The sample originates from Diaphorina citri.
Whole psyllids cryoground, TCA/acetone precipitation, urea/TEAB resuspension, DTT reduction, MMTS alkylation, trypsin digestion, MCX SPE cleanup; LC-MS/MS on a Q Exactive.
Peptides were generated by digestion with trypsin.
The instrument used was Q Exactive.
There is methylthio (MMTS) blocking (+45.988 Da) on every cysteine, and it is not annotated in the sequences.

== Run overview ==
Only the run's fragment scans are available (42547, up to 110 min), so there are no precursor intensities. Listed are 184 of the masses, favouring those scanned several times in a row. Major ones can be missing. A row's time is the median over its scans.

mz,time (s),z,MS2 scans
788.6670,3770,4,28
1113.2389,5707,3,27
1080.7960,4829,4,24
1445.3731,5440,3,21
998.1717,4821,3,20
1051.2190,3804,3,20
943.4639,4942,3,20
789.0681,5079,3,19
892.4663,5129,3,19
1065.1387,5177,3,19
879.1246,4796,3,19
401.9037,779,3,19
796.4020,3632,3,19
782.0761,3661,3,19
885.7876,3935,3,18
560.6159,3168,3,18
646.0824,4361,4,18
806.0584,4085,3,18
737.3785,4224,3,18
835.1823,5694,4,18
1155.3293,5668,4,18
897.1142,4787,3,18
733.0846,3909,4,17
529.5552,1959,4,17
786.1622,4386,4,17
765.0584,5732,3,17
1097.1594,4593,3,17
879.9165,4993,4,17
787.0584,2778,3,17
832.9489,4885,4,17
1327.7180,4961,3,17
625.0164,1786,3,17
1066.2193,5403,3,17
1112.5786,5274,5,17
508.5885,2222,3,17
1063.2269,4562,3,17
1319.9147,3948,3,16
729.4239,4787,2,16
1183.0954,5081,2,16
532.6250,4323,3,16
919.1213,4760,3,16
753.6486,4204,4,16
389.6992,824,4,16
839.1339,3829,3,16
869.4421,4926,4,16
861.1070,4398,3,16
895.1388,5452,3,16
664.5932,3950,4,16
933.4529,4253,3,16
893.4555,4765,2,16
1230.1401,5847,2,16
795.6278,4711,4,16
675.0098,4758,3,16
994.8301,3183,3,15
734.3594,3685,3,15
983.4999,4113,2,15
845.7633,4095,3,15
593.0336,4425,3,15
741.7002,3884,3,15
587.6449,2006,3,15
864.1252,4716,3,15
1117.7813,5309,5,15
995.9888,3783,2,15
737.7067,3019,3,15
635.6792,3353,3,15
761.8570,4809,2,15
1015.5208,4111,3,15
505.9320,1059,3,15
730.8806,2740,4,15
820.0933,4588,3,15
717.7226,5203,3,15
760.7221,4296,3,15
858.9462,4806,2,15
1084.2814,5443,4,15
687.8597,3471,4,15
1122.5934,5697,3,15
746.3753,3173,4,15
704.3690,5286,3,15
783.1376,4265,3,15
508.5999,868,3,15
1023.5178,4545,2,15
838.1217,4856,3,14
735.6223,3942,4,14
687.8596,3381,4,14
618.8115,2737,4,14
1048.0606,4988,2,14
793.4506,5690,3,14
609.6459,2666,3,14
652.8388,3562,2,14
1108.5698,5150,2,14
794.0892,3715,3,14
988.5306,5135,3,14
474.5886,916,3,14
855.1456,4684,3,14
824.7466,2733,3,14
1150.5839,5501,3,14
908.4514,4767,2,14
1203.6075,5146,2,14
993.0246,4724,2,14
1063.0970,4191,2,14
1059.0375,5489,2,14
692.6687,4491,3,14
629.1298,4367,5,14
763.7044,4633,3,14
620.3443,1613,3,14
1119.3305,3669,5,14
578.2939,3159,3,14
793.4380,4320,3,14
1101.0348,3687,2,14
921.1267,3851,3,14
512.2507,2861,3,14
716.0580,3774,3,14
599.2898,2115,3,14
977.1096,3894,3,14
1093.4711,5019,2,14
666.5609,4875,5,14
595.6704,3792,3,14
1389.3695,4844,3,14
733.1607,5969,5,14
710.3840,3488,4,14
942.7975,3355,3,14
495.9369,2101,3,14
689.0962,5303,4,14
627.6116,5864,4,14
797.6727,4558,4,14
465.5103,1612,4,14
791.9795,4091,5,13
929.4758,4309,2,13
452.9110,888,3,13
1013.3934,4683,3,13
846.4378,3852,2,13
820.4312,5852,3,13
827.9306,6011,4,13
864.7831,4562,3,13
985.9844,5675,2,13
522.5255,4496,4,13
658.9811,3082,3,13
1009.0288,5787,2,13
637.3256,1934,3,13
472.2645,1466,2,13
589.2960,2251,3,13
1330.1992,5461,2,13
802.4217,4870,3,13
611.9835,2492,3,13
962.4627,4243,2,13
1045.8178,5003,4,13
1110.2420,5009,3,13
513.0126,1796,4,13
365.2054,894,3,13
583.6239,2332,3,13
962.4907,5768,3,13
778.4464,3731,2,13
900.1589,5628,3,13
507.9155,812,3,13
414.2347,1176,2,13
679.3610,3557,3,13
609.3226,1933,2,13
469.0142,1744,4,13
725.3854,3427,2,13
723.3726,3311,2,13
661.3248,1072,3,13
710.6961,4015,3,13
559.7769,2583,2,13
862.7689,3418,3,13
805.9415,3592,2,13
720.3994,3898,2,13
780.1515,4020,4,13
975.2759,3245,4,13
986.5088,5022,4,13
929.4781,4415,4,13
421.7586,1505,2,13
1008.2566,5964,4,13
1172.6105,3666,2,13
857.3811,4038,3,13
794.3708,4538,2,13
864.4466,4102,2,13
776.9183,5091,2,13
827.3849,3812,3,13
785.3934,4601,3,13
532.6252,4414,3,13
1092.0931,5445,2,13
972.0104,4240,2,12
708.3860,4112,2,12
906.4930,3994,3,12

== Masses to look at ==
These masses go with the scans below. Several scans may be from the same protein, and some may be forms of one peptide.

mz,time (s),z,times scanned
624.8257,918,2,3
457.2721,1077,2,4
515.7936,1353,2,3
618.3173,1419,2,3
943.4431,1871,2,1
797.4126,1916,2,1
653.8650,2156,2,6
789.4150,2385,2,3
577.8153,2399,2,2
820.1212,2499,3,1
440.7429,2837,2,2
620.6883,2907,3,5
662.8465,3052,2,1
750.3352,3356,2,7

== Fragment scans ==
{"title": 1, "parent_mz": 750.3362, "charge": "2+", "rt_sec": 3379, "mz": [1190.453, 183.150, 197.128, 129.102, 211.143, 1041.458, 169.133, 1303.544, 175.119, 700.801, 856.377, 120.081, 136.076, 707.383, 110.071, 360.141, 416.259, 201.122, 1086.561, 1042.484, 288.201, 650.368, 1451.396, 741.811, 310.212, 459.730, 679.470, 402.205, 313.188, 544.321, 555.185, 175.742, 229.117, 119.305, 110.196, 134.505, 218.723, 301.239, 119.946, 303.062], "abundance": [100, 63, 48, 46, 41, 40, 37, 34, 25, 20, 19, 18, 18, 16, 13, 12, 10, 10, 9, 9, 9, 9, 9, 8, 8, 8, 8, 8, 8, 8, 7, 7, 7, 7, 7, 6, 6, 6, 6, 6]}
What each peak is: 175.119 y1 +R; 288.201 y2 +I; 416.259 y3 +Q; 544.321 y4 +Q; 707.383 y5 +Y; 856.377 y6 +C; 1041.458 y8 +GQ; 1190.453 y9 +C; 1303.544 y10 +L; 700.801 y11 2+ +P; 197.128 b2 +VP; 310.212 b3 +L; 169.133 a2; 741.811 prec-NH3 2+; 183.150 internal-PL-CO; 211.143 internal-PL; 360.141 internal-PLC; 136.076 imm Y
Proposed sequence: VPLCGQCYQQIR
Match probability: 99%
Protein: PDZ and LIM domain protein Zasp-like (LOC103515161, A0A3Q0J5H7)

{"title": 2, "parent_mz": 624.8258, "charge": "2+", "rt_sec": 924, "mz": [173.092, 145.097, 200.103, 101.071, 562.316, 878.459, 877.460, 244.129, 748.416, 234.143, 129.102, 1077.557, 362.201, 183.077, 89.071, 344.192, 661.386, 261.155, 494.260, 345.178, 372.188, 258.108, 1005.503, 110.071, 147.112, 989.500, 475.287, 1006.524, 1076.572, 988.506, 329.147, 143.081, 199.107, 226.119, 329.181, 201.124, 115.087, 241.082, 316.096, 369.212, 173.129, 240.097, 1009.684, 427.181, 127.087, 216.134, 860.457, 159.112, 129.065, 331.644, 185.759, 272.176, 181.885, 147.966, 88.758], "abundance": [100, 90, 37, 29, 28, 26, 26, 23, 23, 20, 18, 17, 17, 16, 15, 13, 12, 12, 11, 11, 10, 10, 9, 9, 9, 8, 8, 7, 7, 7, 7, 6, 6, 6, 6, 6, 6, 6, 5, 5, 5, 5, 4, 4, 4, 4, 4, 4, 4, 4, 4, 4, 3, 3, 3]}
What each peak is: 147.112 y1 +K; 234.143 y2 +S; 362.201 y3 +Q; 475.287 y4 +I; 562.316 y5 +S; 661.386 y6 +V; 748.416 y7 +S; 877.460 y8 +E; 1005.503 y9 +Q; 1076.572 y10 +A; 173.092 b2 +TA; 244.129 b3 +A; 372.188 b4 +Q; 129.102 y1-H2O; 344.192 y3-H2O; 345.178 y3-NH3; 988.506 y9-NH3; 494.260 y9-H2O 2+; 226.119 b3-H2O; 145.097 a2; 216.134 a3; 115.087 internal-AA-CO; 143.081 internal-AA; 173.129 internal-SI-CO; 200.103 internal-AQ; 201.124 internal-SI; 240.097 internal-QE-H2O; 258.108 internal-QE; 329.147 internal-AQE; 329.181 internal-SIQ; 101.071 imm Q; 878.459 y8 13C
Proposed sequence: TAAQESVSIQSK
Match probability: 99%
Protein: PDZ and LIM domain protein Zasp-like (LOC103515161, A0A3Q0J5H7)

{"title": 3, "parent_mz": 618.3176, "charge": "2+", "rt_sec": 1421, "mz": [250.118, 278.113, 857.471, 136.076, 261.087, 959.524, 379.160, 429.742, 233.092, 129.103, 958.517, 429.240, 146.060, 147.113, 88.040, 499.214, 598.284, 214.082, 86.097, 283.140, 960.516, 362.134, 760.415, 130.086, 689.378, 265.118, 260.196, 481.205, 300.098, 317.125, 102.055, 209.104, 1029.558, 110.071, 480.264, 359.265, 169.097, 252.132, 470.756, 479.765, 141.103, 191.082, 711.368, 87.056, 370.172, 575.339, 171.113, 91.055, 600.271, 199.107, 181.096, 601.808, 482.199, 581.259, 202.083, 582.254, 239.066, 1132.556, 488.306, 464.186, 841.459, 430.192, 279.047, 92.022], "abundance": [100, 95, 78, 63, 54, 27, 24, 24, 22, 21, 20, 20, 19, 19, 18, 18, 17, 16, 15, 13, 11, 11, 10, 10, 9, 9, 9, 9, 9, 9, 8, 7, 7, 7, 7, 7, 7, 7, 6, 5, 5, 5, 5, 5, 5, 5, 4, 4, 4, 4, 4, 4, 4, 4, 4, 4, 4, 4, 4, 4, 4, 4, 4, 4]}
What each peak is: 147.113 y1 +K; 260.196 y2 +L; 359.265 y3 +V; 488.306 y4 +E; 575.339 y5 +S; 689.378 y6 +N; 760.415 y7 +A; 857.471 y8 +P; 429.240 y8 2+; 958.517 y9 +T; 479.765 y9 2+; 278.113 b2 +NY; 379.160 b3 +T; 129.103 y1-H2O; 130.086 y1-NH3; 470.756 y9-H2O 2+; 261.087 b2-NH3; 362.134 b3-NH3; 87.056 a1; 250.118 a2; 141.103 internal-PA-CO; 169.097 internal-PA; 171.113 internal-TP-CO; 181.096 internal-TP-H2O; 199.107 internal-TP; 202.083 internal-NS; 265.118 internal-YT; 283.140 internal-PAN; 370.172 internal-PANS; 430.192 internal-NSEV; 499.214 internal-PANSE; 598.284 internal-PANSEV; 86.097 imm L/I; 102.055 imm E; 136.076 imm Y
Proposed sequence: NYTPANSEVLK
Match probability: 99%
Protein: PDZ and LIM domain protein Zasp-like (LOC103515161, A0A3Q0J5H7)

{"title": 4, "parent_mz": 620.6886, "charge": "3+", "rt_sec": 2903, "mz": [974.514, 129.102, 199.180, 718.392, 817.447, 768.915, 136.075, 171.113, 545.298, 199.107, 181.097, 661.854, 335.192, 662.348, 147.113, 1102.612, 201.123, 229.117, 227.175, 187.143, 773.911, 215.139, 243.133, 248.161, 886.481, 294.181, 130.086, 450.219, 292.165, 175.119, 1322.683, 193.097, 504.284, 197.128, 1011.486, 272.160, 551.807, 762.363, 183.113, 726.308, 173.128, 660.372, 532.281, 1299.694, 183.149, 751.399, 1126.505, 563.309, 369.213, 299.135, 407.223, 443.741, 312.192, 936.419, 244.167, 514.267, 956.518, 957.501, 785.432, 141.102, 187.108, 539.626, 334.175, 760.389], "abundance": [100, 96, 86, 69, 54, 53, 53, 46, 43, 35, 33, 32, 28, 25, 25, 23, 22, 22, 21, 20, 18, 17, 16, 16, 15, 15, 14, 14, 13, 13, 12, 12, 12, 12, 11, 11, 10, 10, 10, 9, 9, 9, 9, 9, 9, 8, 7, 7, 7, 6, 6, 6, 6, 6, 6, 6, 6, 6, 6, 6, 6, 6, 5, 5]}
What each peak is: 147.113 y1 +K; 248.161 y2 +T; 335.192 y3 +S; 450.219 y4 +D; 563.309 y5 +L; 974.514 y9; 1102.612 y10 +K; 551.807 y10 2+; 1322.683 y12 +GY; 661.854 y12 2+; 718.392 y13 2+ +L; 768.915 y14 2+ +T; 817.447 y15 2+ +P; 227.175 b2 +II; 129.102 y1-H2O; 130.086 y1-NH3; 545.298 y5-H2O; 199.180 a2; 171.113 internal-LG; 173.128 internal-SL-CO; 181.097 internal-PT-H2O; 183.113 internal-SL-H2O; 187.143 internal-TL-CO; 197.128 internal-TL-H2O; 199.107 internal-PT; 201.123 internal-SL; 215.139 internal-TL; 229.117 internal-LD; 272.160 internal-TLG; 292.165 internal-YK; 294.181 internal-IPT-H2O; 299.135 internal-PNS; 312.192 internal-IPT; 334.175 internal-LGY; 369.213 internal-PTLG; 660.372 internal-PTLGYK; 136.075 imm Y
Proposed sequence: IIPTLGYKPNSLLDSTK
Match probability: 99%
Protein: PDZ and LIM domain protein Zasp-like (LOC103515161, A0A3Q0J5H7)

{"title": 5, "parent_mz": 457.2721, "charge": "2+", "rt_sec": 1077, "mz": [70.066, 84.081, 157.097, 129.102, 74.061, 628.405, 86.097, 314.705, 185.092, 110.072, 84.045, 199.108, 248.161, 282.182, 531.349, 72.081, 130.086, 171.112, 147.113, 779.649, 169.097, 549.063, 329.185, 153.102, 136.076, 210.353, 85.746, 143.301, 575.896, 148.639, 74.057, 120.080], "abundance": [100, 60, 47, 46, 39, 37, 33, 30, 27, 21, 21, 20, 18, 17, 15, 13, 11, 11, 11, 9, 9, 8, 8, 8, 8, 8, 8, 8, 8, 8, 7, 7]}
What each peak is: 147.113 y1 +K; 248.161 y2 +T; 531.349 y5 +ALV; 628.405 y6 +P; 314.705 y6 2+; 185.092 b2 +SP; 129.102 y1-H2O; 130.086 y1-NH3; 157.097 a2; 169.097 internal-PA; 171.112 internal-PT-CO; 199.108 internal-PT; 282.182 internal-PAL; 70.066 imm P; 72.081 imm V; 74.061 imm T; 84.081 imm K-NH3; 86.097 imm L/I
Proposed sequence: SPTPALVTK
Match probability: 99%
Protein: PDZ and LIM domain protein Zasp-like (LOC103515161, A0A3Q0J5H7)

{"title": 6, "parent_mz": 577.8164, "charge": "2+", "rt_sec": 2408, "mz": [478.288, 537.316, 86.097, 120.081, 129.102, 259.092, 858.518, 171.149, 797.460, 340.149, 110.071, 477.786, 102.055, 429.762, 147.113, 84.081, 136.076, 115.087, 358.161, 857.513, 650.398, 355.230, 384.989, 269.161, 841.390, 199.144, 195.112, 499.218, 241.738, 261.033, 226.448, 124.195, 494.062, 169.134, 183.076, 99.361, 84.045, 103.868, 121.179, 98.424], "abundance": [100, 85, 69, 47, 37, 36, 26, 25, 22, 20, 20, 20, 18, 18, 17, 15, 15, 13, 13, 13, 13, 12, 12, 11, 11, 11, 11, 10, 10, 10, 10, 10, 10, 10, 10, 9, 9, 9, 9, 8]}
What each peak is: 537.316 y5; 269.161 y5 2+; 650.398 y6 +L; 797.460 y7 +F; 259.092 b2 +EE; 358.161 b3 +V; 340.149 b3-H2O; 102.055 a1; 84.045 imm E-H2O; 86.097 imm L/I; 120.081 imm F
Proposed sequence: EEVFLPPAPR
Match probability: 90%
Protein: PDZ and LIM domain protein Zasp-like (LOC103515161, A0A3Q0J5H7)

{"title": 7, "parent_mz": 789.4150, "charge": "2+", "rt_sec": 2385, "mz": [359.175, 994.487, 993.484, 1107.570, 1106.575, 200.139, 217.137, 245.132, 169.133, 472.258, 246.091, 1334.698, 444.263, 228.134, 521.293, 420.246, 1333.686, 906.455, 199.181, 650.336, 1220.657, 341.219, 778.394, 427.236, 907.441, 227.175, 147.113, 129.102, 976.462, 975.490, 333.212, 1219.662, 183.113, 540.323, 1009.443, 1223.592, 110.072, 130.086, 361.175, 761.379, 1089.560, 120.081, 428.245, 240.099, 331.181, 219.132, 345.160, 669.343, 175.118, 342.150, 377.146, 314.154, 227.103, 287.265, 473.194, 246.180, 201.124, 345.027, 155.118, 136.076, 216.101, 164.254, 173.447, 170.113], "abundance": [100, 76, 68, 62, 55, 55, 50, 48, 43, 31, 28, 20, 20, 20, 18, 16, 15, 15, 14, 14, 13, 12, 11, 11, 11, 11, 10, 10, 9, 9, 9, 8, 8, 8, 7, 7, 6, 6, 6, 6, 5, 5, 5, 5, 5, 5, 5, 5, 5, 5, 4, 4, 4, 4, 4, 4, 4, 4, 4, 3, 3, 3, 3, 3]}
What each peak is: 147.113 y1 +K; 246.180 y2 +V; 333.212 y3 +S; 420.246 y4 +S; 521.293 y5 +T; 650.336 y6 +E; 778.394 y7 +Q; 906.455 y8 +Q; 993.484 y9 +S; 1106.575 y10 +L; 1219.662 y11 +I; 1333.686 y12 +N; 245.132 b2 +IM; 359.175 b3 +N; 472.258 b4 +I; 129.102 y1-H2O; 130.086 y1-NH3; 976.462 y9-NH3; 342.150 b3-NH3; 217.137 a2; 331.181 a3; 444.263 a4; 183.113 internal-LS-H2O; 199.181 internal-IL-CO; 200.139 internal-NI-CO; 201.124 internal-LS; 227.175 internal-IL; 228.134 internal-NI; 246.091 internal-MN; 341.219 internal-NIL; 994.487 y9 13C; 1107.570 y10 13C; 1334.698 y12 13C
Proposed sequence: IMNILSQQETSSVK
Match probability: 99%
Protein: PDZ and LIM domain protein Zasp-like (LOC103515161, A0A3Q0J5H7)

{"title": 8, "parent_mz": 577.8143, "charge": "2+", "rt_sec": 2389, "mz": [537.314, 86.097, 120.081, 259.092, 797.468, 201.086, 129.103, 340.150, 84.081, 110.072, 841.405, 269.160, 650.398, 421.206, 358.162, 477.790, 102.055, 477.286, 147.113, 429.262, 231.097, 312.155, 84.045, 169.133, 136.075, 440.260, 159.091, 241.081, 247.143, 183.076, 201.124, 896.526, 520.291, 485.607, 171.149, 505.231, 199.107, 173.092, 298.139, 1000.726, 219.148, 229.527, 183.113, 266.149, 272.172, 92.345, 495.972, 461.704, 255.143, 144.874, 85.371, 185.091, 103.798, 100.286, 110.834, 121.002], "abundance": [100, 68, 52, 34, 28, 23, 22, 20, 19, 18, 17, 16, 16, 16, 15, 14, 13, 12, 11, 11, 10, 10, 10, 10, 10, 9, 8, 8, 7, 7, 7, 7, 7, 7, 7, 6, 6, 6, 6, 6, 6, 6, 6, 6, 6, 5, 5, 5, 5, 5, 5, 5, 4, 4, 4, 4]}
The same precursor as scan 6 and at about the same time. The peaks in common include that scan's b2, b3, y5, y5 2+, y6 and y7.
What each peak is: 272.172 y2 +PR; 440.260 y4 +PA; 537.314 y5 +P; 269.160 y5 2+; 650.398 y6 +L; 797.468 y7 +F; 896.526 y8 +V; 259.092 b2 +EE; 358.162 b3 +V; 505.231 b4 +F; 255.143 y2-NH3; 520.291 y5-NH3; 241.081 b2-H2O; 340.150 b3-H2O; 102.055 a1; 231.097 a2; 219.148 internal-VF-CO; 247.143 internal-VF; 266.149 internal-PPA; 84.045 imm E-H2O; 86.097 imm L/I; 120.081 imm F
Proposed sequence: EEVFLPPAPR
Match probability: 99%
Protein: PDZ and LIM domain protein Zasp-like (LOC103515161, A0A3Q0J5H7)

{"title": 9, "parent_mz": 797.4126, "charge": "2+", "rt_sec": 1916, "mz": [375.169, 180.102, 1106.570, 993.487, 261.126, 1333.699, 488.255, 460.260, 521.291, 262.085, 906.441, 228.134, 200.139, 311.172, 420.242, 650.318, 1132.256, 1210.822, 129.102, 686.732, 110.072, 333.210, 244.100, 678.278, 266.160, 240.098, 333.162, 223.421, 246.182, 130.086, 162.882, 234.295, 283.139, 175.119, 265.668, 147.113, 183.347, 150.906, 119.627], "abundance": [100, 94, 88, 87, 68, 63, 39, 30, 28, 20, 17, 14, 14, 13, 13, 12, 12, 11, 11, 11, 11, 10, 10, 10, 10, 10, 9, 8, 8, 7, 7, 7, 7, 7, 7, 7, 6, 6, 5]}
Relative to scan 7, this peptide measures about 16.00 Da heavier. Shared peaks include that scan's y2, y3, y4, y5, y8, y9, y10 and y12. Moved by the same mass: that scan's b2 to 261.126, b3 to 375.169, b4 to 488.255.
What each peak is: 147.113 y1 +K; 246.182 y2 +V; 333.210 y3 +S; 420.242 y4 +S; 521.291 y5 +T; 906.441 y8 +QQE; 993.487 y9 +S; 1106.570 y10 +L; 1333.699 y12 +NI; 261.126 b2 +IM(ox); 375.169 b3 +N; 488.255 b4 +I; 129.102 y1-H2O; 130.086 y1-NH3; 311.172 b3-CH4SO; 460.260 a4; 200.139 internal-NI-CO; 228.134 internal-NI; 262.085 internal-M(ox)N
Proposed sequence: IM(ox)NILSQQETSSVK
Match probability: 99%
Protein: PDZ and LIM domain protein Zasp-like (LOC103515161, A0A3Q0J5H7)

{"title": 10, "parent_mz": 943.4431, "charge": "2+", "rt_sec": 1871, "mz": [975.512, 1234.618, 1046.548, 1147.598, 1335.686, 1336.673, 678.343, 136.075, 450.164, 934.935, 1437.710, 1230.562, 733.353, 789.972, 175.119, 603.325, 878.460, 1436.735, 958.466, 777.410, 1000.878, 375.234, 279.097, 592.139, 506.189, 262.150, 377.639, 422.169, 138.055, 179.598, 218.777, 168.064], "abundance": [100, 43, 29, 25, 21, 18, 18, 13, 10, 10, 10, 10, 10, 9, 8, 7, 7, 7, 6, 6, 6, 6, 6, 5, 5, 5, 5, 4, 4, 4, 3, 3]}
What each peak is: 175.119 y1 +R; 262.150 y2 +S; 375.234 y3 +L; 678.343 y6 +SSE; 777.410 y7 +V; 878.460 y8 +T; 975.512 y9 +P; 1046.548 y10 +A; 1147.598 y11 +T; 1234.618 y12 +S; 1335.686 y13 +T; 1436.735 y14 +T; 279.097 b2 +YN(deam); 450.164 b4 +GN; 422.169 a4; 934.935 prec-NH3 2+; 136.075 imm Y
Proposed sequence: YN(deam)GNTTSTAPTVSSELSR
Match probability: 90%
Protein: PDZ and LIM domain protein Zasp-like (LOC103515161, A0A3Q0J5H7)

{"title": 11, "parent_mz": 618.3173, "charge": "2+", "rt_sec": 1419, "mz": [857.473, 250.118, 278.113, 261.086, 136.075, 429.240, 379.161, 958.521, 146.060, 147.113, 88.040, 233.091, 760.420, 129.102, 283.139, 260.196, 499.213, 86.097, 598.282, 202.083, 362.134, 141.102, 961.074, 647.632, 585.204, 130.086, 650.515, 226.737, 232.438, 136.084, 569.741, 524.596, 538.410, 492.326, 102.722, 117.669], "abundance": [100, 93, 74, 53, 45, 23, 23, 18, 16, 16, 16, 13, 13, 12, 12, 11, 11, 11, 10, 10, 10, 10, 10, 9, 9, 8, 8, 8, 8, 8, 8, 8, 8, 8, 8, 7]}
Same precursor as scan 3 and at about the same time. Recurring here: scan 3's b2, b3, y1, y2, y7, y8, y8 2+ and y9.
What each peak is: 147.113 y1 +K; 260.196 y2 +L; 760.420 y7; 857.473 y8 +P; 429.240 y8 2+; 958.521 y9 +T; 278.113 b2 +NY; 379.161 b3 +T; 129.102 y1-H2O; 130.086 y1-NH3; 261.086 b2-NH3; 362.134 b3-NH3; 250.118 a2; 202.083 internal-NS; 283.139 internal-PAN; 499.213 internal-PANSE; 598.282 internal-PANSEV; 86.097 imm L/I; 136.075 imm Y
Proposed sequence: NYTPANSEVLK
Match probability: 99%
Protein: PDZ and LIM domain protein Zasp-like (LOC103515161, A0A3Q0J5H7)

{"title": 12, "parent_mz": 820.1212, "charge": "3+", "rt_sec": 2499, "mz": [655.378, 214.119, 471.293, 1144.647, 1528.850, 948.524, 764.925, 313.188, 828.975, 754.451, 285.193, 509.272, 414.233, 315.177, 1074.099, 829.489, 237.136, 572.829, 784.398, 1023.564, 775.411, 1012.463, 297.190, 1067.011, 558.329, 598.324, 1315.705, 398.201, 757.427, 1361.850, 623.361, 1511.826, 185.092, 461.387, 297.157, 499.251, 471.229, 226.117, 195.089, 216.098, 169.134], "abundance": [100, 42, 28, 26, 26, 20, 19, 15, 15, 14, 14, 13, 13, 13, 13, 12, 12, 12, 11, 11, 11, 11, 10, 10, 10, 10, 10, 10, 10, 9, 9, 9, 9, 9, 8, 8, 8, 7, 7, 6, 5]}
What each peak is: 471.293 y5; 558.329 y6 +S; 655.378 y7 +P; 754.451 y8 +V; 948.524 y10 +GH; 1144.647 y12 +PV; 572.829 y12 2+; 623.361 y13 2+ +T; 1528.850 y16 +PSV; 764.925 y16 2+; 828.975 y17 2+ +K; 214.119 b3 +GGV; 313.188 b4 +V; 414.233 b5 +T; 285.193 y3-H2O; 1511.826 y16-NH3; 598.324 b7-H2O; 784.398 b8-H2O; 775.411 b16-H2O 2+; 185.092 internal-PS; 195.089 internal-GH; 226.117 internal-PAG; 237.136 internal-HV; 509.272 internal-PSPAGV
Proposed sequence: GGVVTTTWKPSVTPVGHVPSPAGVK
Match probability: 99%
Protein: PDZ and LIM domain protein Zasp-like (LOC103515161, A0A3Q0J5H7)

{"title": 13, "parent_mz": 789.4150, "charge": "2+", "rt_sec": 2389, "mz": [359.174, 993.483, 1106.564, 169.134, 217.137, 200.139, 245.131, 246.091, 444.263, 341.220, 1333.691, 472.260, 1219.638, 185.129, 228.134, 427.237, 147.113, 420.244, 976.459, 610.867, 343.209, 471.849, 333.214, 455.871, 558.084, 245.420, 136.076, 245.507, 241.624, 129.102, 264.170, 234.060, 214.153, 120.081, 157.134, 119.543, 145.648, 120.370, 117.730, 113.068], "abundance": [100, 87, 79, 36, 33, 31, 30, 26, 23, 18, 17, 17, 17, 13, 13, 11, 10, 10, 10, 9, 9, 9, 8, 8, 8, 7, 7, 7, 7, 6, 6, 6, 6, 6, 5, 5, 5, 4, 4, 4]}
Same precursor as scan 7 and at about the same time. Shared peaks include that scan's b4, y1, y3, y4, y9, y10, y11 and y12.
What each peak is: 147.113 y1 +K; 333.214 y3 +SV; 420.244 y4 +S; 993.483 y9; 1106.564 y10 +L; 1219.638 y11 +I; 1333.691 y12 +N; 245.131 b2 +IM; 359.174 b3 +N; 472.260 b4 +I; 129.102 y1-H2O; 976.459 y9-NH3; 217.137 a2; 444.263 a4; 200.139 internal-NI-CO; 228.134 internal-NI; 246.091 internal-MN; 341.220 internal-NIL
Proposed sequence: IMNILSQQETSSVK
Match probability: 99%
Protein: PDZ and LIM domain protein Zasp-like (LOC103515161, A0A3Q0J5H7)

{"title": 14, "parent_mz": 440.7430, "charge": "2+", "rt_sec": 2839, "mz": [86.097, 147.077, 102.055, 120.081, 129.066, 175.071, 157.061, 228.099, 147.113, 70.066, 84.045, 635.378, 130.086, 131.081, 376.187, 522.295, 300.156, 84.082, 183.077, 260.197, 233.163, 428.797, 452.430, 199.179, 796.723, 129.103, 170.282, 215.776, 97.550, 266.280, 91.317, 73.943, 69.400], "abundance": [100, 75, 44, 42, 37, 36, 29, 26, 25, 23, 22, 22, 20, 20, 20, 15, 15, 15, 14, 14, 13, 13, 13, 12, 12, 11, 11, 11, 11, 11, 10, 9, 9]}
What each peak is: 147.113 y1 +K; 260.197 y2 +L; 522.295 y4 +DF; 635.378 y5 +L; 175.071 b2 +SS; 129.103 y1-H2O; 130.086 y1-NH3; 157.061 b2-H2O; 228.099 b3-H2O; 147.077 a2; 300.156 internal-ALD; 376.187 internal-LDF; 84.082 imm K-NH3; 86.097 imm L/I; 120.081 imm F
Proposed sequence: SSALDFLK
Match probability: 99%
Protein: PDZ and LIM domain protein Zasp-like (LOC103515161, A0A3Q0J5H7)

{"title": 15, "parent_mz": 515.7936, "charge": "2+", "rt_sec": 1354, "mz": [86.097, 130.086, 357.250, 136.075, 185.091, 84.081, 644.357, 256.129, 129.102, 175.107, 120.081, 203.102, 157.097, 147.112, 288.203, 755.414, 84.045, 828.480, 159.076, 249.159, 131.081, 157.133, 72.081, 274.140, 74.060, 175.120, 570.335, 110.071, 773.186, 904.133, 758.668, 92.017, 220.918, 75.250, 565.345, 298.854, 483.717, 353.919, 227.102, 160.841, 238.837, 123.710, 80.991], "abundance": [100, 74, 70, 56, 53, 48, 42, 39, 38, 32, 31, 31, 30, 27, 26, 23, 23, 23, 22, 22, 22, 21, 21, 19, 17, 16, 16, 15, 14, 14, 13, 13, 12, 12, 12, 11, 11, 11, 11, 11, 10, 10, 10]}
What each peak is: 147.112 y1 +K; 357.250 y3 +PL; 644.357 y6 +SAE; 828.480 y8 +AI; 203.102 b2 +TT; 274.140 b3 +A; 129.102 y1-H2O; 130.086 y1-NH3; 185.091 b2-H2O; 256.129 b3-H2O; 74.060 a1; 175.107 a2; 131.081 internal-SA-CO; 159.076 internal-SA; 227.102 internal-EP; 84.045 imm E-H2O; 84.081 imm K-NH3; 86.097 imm L/I
Proposed sequence: TTAISAEPLK
Match probability: 99%
Protein: PDZ and LIM domain protein Zasp-like (LOC103515161, A0A3Q0J5H7)

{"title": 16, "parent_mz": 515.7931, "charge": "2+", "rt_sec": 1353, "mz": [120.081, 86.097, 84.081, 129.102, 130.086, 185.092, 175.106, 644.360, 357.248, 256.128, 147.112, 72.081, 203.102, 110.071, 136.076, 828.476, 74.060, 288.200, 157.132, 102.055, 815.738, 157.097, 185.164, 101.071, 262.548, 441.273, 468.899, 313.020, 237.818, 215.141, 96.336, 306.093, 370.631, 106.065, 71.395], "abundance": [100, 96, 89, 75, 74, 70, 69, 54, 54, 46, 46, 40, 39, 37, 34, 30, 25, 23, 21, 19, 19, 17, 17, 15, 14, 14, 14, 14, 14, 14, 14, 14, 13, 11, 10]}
Same precursor as scan 15 and at about the same time. Shared peaks include scan 15's b2, y1, y3, y6 and y8.
What each peak is: 147.112 y1 +K; 357.248 y3 +PL; 644.360 y6 +SAE; 828.476 y8 +AI; 203.102 b2 +TT; 129.102 y1-H2O; 130.086 y1-NH3; 185.092 b2-H2O; 256.128 b3-H2O; 74.060 a1; 175.106 a2; 84.081 imm K-NH3; 86.097 imm L/I; 102.055 imm E
Proposed sequence: TTAISAEPLK
Match probability: 90%
Protein: PDZ and LIM domain protein Zasp-like (LOC103515161, A0A3Q0J5H7)

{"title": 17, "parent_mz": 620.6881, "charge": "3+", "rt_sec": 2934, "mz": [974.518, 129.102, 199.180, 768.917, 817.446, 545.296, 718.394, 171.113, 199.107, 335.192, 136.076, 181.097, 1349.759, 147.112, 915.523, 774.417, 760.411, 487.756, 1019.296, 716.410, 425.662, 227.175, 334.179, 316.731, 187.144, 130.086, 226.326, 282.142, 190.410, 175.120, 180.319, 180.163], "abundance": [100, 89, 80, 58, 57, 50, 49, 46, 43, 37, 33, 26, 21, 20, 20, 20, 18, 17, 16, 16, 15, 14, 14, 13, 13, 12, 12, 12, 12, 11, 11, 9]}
The same precursor as scan 4. The peaks in common include scan 4's b2, y1, y3, y9, y13 2+, y14 2+ and y15 2+.
What each peak is: 147.112 y1 +K; 335.192 y3 +ST; 974.518 y9; 487.756 y9 2+; 718.394 y13 2+; 768.917 y14 2+ +T; 817.446 y15 2+ +P; 227.175 b2 +II; 129.102 y1-H2O; 130.086 y1-NH3; 545.296 y5-H2O; 760.411 y14-NH3 2+; 199.180 a2; 171.113 internal-LG; 181.097 internal-PT-H2O; 199.107 internal-PT; 136.076 imm Y
Proposed sequence: IIPTLGYKPNSLLDSTK
Match probability: 90%
Protein: PDZ and LIM domain protein Zasp-like (LOC103515161, A0A3Q0J5H7)

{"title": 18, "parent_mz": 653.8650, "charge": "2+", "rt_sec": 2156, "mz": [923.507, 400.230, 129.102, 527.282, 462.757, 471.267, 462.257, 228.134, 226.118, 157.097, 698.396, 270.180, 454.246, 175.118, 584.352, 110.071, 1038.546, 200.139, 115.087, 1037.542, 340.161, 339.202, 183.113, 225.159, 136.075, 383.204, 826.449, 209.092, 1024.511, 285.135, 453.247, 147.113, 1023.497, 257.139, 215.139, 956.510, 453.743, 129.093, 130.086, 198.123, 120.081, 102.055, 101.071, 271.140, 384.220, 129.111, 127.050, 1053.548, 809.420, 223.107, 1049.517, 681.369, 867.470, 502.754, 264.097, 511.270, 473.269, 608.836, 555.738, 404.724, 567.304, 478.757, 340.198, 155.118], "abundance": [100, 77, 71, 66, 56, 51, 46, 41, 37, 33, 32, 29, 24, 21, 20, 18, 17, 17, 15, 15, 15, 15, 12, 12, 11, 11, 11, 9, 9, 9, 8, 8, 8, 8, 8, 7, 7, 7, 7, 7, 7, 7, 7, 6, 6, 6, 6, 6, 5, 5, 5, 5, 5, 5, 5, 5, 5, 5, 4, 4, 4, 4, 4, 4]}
What each peak is: 175.118 y1 +R; 400.230 y4 +PGA; 471.267 y5 +A; 584.352 y6 +L; 698.396 y7 +N; 826.449 y8 +Q; 923.507 y9 +P; 462.257 y9 2+; 1037.542 y10 +N; 157.097 b2 +GV; 270.180 b3 +L; 384.220 b4 +N; 383.204 y4-NH3; 454.246 y5-NH3; 681.369 y7-NH3; 809.420 y8-NH3; 453.743 y9-NH3 2+; 567.304 y11-NH3 2+; 129.102 a2; 198.123 internal-PQ-CO; 200.139 internal-LN-CO; 226.118 internal-PQ; 228.134 internal-LN; 339.202 internal-LAPG; 340.161 internal-NPQ; 453.247 internal-LNPQ; 101.071 imm Q; 1038.546 y10 13C
Proposed sequence: GVLNPQNLAPGAR
Match probability: 99%
Protein: PDZ and LIM domain protein Zasp-like (LOC103515161, A0A3Q0J5H7)

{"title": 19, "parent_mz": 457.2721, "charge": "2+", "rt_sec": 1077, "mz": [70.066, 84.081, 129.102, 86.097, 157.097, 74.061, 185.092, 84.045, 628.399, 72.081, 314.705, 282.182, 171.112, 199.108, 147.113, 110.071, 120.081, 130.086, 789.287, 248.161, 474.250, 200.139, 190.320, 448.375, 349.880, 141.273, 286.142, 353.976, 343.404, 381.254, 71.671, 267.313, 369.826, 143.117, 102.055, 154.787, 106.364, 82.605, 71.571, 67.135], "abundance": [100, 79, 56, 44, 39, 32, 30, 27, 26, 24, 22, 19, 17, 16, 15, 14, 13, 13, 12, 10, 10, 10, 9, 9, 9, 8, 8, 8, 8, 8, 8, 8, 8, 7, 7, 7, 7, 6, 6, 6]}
Same precursor as scan 5 and at about the same time. Recurring here: scan 5's b2, y1, y2, y6 and y6 2+.
What each peak is: 147.113 y1 +K; 248.161 y2 +T; 628.399 y6; 314.705 y6 2+; 185.092 b2 +SP; 286.142 b3 +T; 129.102 y1-H2O; 130.086 y1-NH3; 157.097 a2; 171.112 internal-PT-CO; 199.108 internal-PT; 282.182 internal-PAL; 70.066 imm P; 72.081 imm V; 74.061 imm T; 84.081 imm K-NH3; 86.097 imm L/I
Proposed sequence: SPTPALVTK
Match probability: 95%
Protein: PDZ and LIM domain protein Zasp-like (LOC103515161, A0A3Q0J5H7)

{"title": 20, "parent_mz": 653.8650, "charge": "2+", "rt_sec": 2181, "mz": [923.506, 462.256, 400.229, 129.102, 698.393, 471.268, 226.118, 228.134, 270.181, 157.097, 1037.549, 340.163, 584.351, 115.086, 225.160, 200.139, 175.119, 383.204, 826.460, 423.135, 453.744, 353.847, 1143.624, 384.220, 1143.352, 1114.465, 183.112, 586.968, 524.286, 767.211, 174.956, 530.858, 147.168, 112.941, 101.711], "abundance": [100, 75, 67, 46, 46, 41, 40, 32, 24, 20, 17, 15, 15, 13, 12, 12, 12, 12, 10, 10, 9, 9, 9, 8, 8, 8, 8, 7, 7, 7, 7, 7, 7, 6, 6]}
The same precursor as scan 18 and at about the same time. The peaks in common include scan 18's y4, y5, y6, y7, y8, y9, y9 2+ and y10.
What each peak is: 175.119 y1 +R; 400.229 y4 +PGA; 471.268 y5 +A; 584.351 y6 +L; 698.393 y7 +N; 826.460 y8 +Q; 923.506 y9 +P; 462.256 y9 2+; 1037.549 y10 +N; 157.097 b2 +GV; 270.181 b3 +L; 384.220 b4 +N; 383.204 y4-NH3; 453.744 y9-NH3 2+; 129.102 a2; 200.139 internal-LN-CO; 226.118 internal-PQ; 228.134 internal-LN; 340.163 internal-NPQ; 524.286 internal-PQNLA
Proposed sequence: GVLNPQNLAPGAR
Match probability: 99%
Protein: PDZ and LIM domain protein Zasp-like (LOC103515161, A0A3Q0J5H7)

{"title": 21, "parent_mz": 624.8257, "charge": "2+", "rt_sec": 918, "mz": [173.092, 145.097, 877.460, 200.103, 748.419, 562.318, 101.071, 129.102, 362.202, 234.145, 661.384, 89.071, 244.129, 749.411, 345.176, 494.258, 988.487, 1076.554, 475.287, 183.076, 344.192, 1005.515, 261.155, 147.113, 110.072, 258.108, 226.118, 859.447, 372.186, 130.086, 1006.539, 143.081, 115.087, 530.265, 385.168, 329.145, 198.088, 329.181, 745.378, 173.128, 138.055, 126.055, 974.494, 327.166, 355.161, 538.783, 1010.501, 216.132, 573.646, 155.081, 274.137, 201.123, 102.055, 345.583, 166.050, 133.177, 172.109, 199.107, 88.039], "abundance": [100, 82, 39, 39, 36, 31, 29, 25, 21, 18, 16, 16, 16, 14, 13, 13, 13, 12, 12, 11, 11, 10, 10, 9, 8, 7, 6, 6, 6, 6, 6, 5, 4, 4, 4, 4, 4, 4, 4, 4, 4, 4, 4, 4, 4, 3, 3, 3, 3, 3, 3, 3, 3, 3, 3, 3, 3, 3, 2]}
The same precursor as scan 2 and at about the same time. Recurring here: scan 2's y3, y4, y5, y6, y7, y8, y9 and y10.
What each peak is: 147.113 y1 +K; 234.145 y2 +S; 362.202 y3 +Q; 475.287 y4 +I; 562.318 y5 +S; 661.384 y6 +V; 748.419 y7 +S; 877.460 y8 +E; 1005.515 y9 +Q; 1076.554 y10 +A; 538.783 y10 2+; 173.092 b2 +TA; 244.129 b3 +A; 372.186 b4 +Q; 129.102 y1-H2O; 130.086 y1-NH3; 344.192 y3-H2O; 345.176 y3-NH3; 859.447 y8-H2O; 988.487 y9-NH3; 494.258 y9-H2O 2+; 530.265 y10-NH3 2+; 155.081 b2-H2O; 226.118 b3-H2O; 355.161 b4-NH3; 145.097 a2; 216.132 a3; 115.087 internal-AA-CO; 143.081 internal-AA; 172.109 internal-AQ-CO; 173.128 internal-SI-CO; 200.103 internal-AQ; 201.123 internal-SI; 258.108 internal-QE; 274.137 internal-SVS; 329.145 internal-AQE; 329.181 internal-SIQ; 101.071 imm Q; 102.055 imm E
Proposed sequence: TAAQESVSIQSK
Match probability: 99%
Protein: PDZ and LIM domain protein Zasp-like (LOC103515161, A0A3Q0J5H7)

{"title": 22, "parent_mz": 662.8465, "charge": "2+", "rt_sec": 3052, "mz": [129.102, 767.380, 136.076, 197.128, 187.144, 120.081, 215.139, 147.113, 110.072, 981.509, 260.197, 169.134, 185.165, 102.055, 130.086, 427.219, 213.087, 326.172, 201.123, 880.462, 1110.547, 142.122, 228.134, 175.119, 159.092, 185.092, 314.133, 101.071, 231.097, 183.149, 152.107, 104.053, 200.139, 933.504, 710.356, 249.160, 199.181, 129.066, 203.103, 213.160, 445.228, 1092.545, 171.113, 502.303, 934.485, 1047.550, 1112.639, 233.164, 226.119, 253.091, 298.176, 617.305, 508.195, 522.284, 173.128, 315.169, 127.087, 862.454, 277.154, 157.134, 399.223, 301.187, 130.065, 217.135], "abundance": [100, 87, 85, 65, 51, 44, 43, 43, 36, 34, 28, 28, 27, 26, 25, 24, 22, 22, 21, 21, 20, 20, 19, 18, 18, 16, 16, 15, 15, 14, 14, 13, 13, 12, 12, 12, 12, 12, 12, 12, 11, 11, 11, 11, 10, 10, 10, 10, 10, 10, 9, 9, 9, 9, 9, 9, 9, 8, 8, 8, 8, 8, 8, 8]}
What each peak is: 147.113 y1 +K; 260.197 y2 +L; 710.356 y6; 767.380 y7 +G; 880.462 y8 +I; 981.509 y9 +T; 1110.547 y10 +E; 215.139 b2 +LT; 445.228 b4 +ET; 129.102 y1-H2O; 130.086 y1-NH3; 862.454 y8-H2O; 1092.545 y10-H2O; 197.128 b2-H2O; 326.172 b3-H2O; 427.219 b4-H2O; 187.144 a2; 102.055 imm E
Proposed sequence: LTETIGSTCLLK
Match probability: 99%
Protein: PDZ and LIM domain protein Zasp-like (LOC103515161, A0A3Q0J5H7)

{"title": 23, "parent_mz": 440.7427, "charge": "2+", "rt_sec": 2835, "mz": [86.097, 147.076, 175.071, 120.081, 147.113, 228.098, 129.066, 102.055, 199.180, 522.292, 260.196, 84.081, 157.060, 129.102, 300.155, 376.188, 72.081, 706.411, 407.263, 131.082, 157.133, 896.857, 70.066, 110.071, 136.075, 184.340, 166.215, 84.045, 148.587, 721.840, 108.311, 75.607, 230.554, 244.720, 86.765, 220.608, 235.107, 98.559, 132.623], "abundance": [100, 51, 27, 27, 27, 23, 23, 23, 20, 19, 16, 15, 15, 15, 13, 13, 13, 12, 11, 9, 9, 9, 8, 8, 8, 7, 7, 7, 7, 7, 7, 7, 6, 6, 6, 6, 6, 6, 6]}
The same precursor as scan 14 and at about the same time. Recurring here: scan 14's b2, y1, y2 and y4.
What each peak is: 147.113 y1 +K; 260.196 y2 +L; 407.263 y3 +F; 522.292 y4 +D; 706.411 y6 +AL; 175.071 b2 +SS; 129.102 y1-H2O; 157.060 b2-H2O; 228.098 b3-H2O; 147.076 a2; 300.155 internal-ALD; 376.188 internal-LDF; 84.081 imm K-NH3; 86.097 imm L/I; 120.081 imm F
Proposed sequence: SSALDFLK
Match probability: 99%
Protein: PDZ and LIM domain protein Zasp-like (LOC103515161, A0A3Q0J5H7)

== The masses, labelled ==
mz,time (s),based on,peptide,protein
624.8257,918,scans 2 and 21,TAAQESVSIQSK,PDZ and LIM domain protein Zasp-like (A0A3Q0J5H7)
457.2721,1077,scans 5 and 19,SPTPALVTK,PDZ and LIM domain protein Zasp-like (A0A3Q0J5H7)
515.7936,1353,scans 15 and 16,TTAISAEPLK,PDZ and LIM domain protein Zasp-like (A0A3Q0J5H7)
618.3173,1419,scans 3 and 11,NYTPANSEVLK,PDZ and LIM domain protein Zasp-like (A0A3Q0J5H7)
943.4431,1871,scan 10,YN(deam)GNTTSTAPTVSSELSR,PDZ and LIM domain protein Zasp-like (A0A3Q0J5H7)
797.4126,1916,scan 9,IM(ox)NILSQQETSSVK,PDZ and LIM domain protein Zasp-like (A0A3Q0J5H7)
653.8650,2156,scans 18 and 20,GVLNPQNLAPGAR,PDZ and LIM domain protein Zasp-like (A0A3Q0J5H7)
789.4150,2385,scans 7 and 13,IMNILSQQETSSVK,PDZ and LIM domain protein Zasp-like (A0A3Q0J5H7)
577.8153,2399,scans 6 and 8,EEVFLPPAPR,PDZ and LIM domain protein Zasp-like (A0A3Q0J5H7)
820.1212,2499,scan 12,GGVVTTTWKPSVTPVGHVPSPAGVK,PDZ and LIM domain protein Zasp-like (A0A3Q0J5H7)
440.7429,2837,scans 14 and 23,SSALDFLK,PDZ and LIM domain protein Zasp-like (A0A3Q0J5H7)
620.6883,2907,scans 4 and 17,IIPTLGYKPNSLLDSTK,PDZ and LIM domain protein Zasp-like (A0A3Q0J5H7)
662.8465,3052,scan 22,LTETIGSTCLLK,PDZ and LIM domain protein Zasp-like (A0A3Q0J5H7)
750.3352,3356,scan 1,VPLCGQCYQQIR,PDZ and LIM domain protein Zasp-like (A0A3Q0J5H7)

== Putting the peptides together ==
- Scans 1, 2, 3, 4, 5, 6, 7, 8, 9, 10, 11, 12, 13, 14, 15, 16, 17, 18, 19, 20, 21, 22 and 23: 13 peptides of PDZ and LIM domain protein Zasp-like (LOC103515161, A0A3Q0J5H7). These scans cover residues 13-46, 125-135, 229-240, 260-269, 627-670, 678-694, 800-817 and 861-885 of its 1052 residues.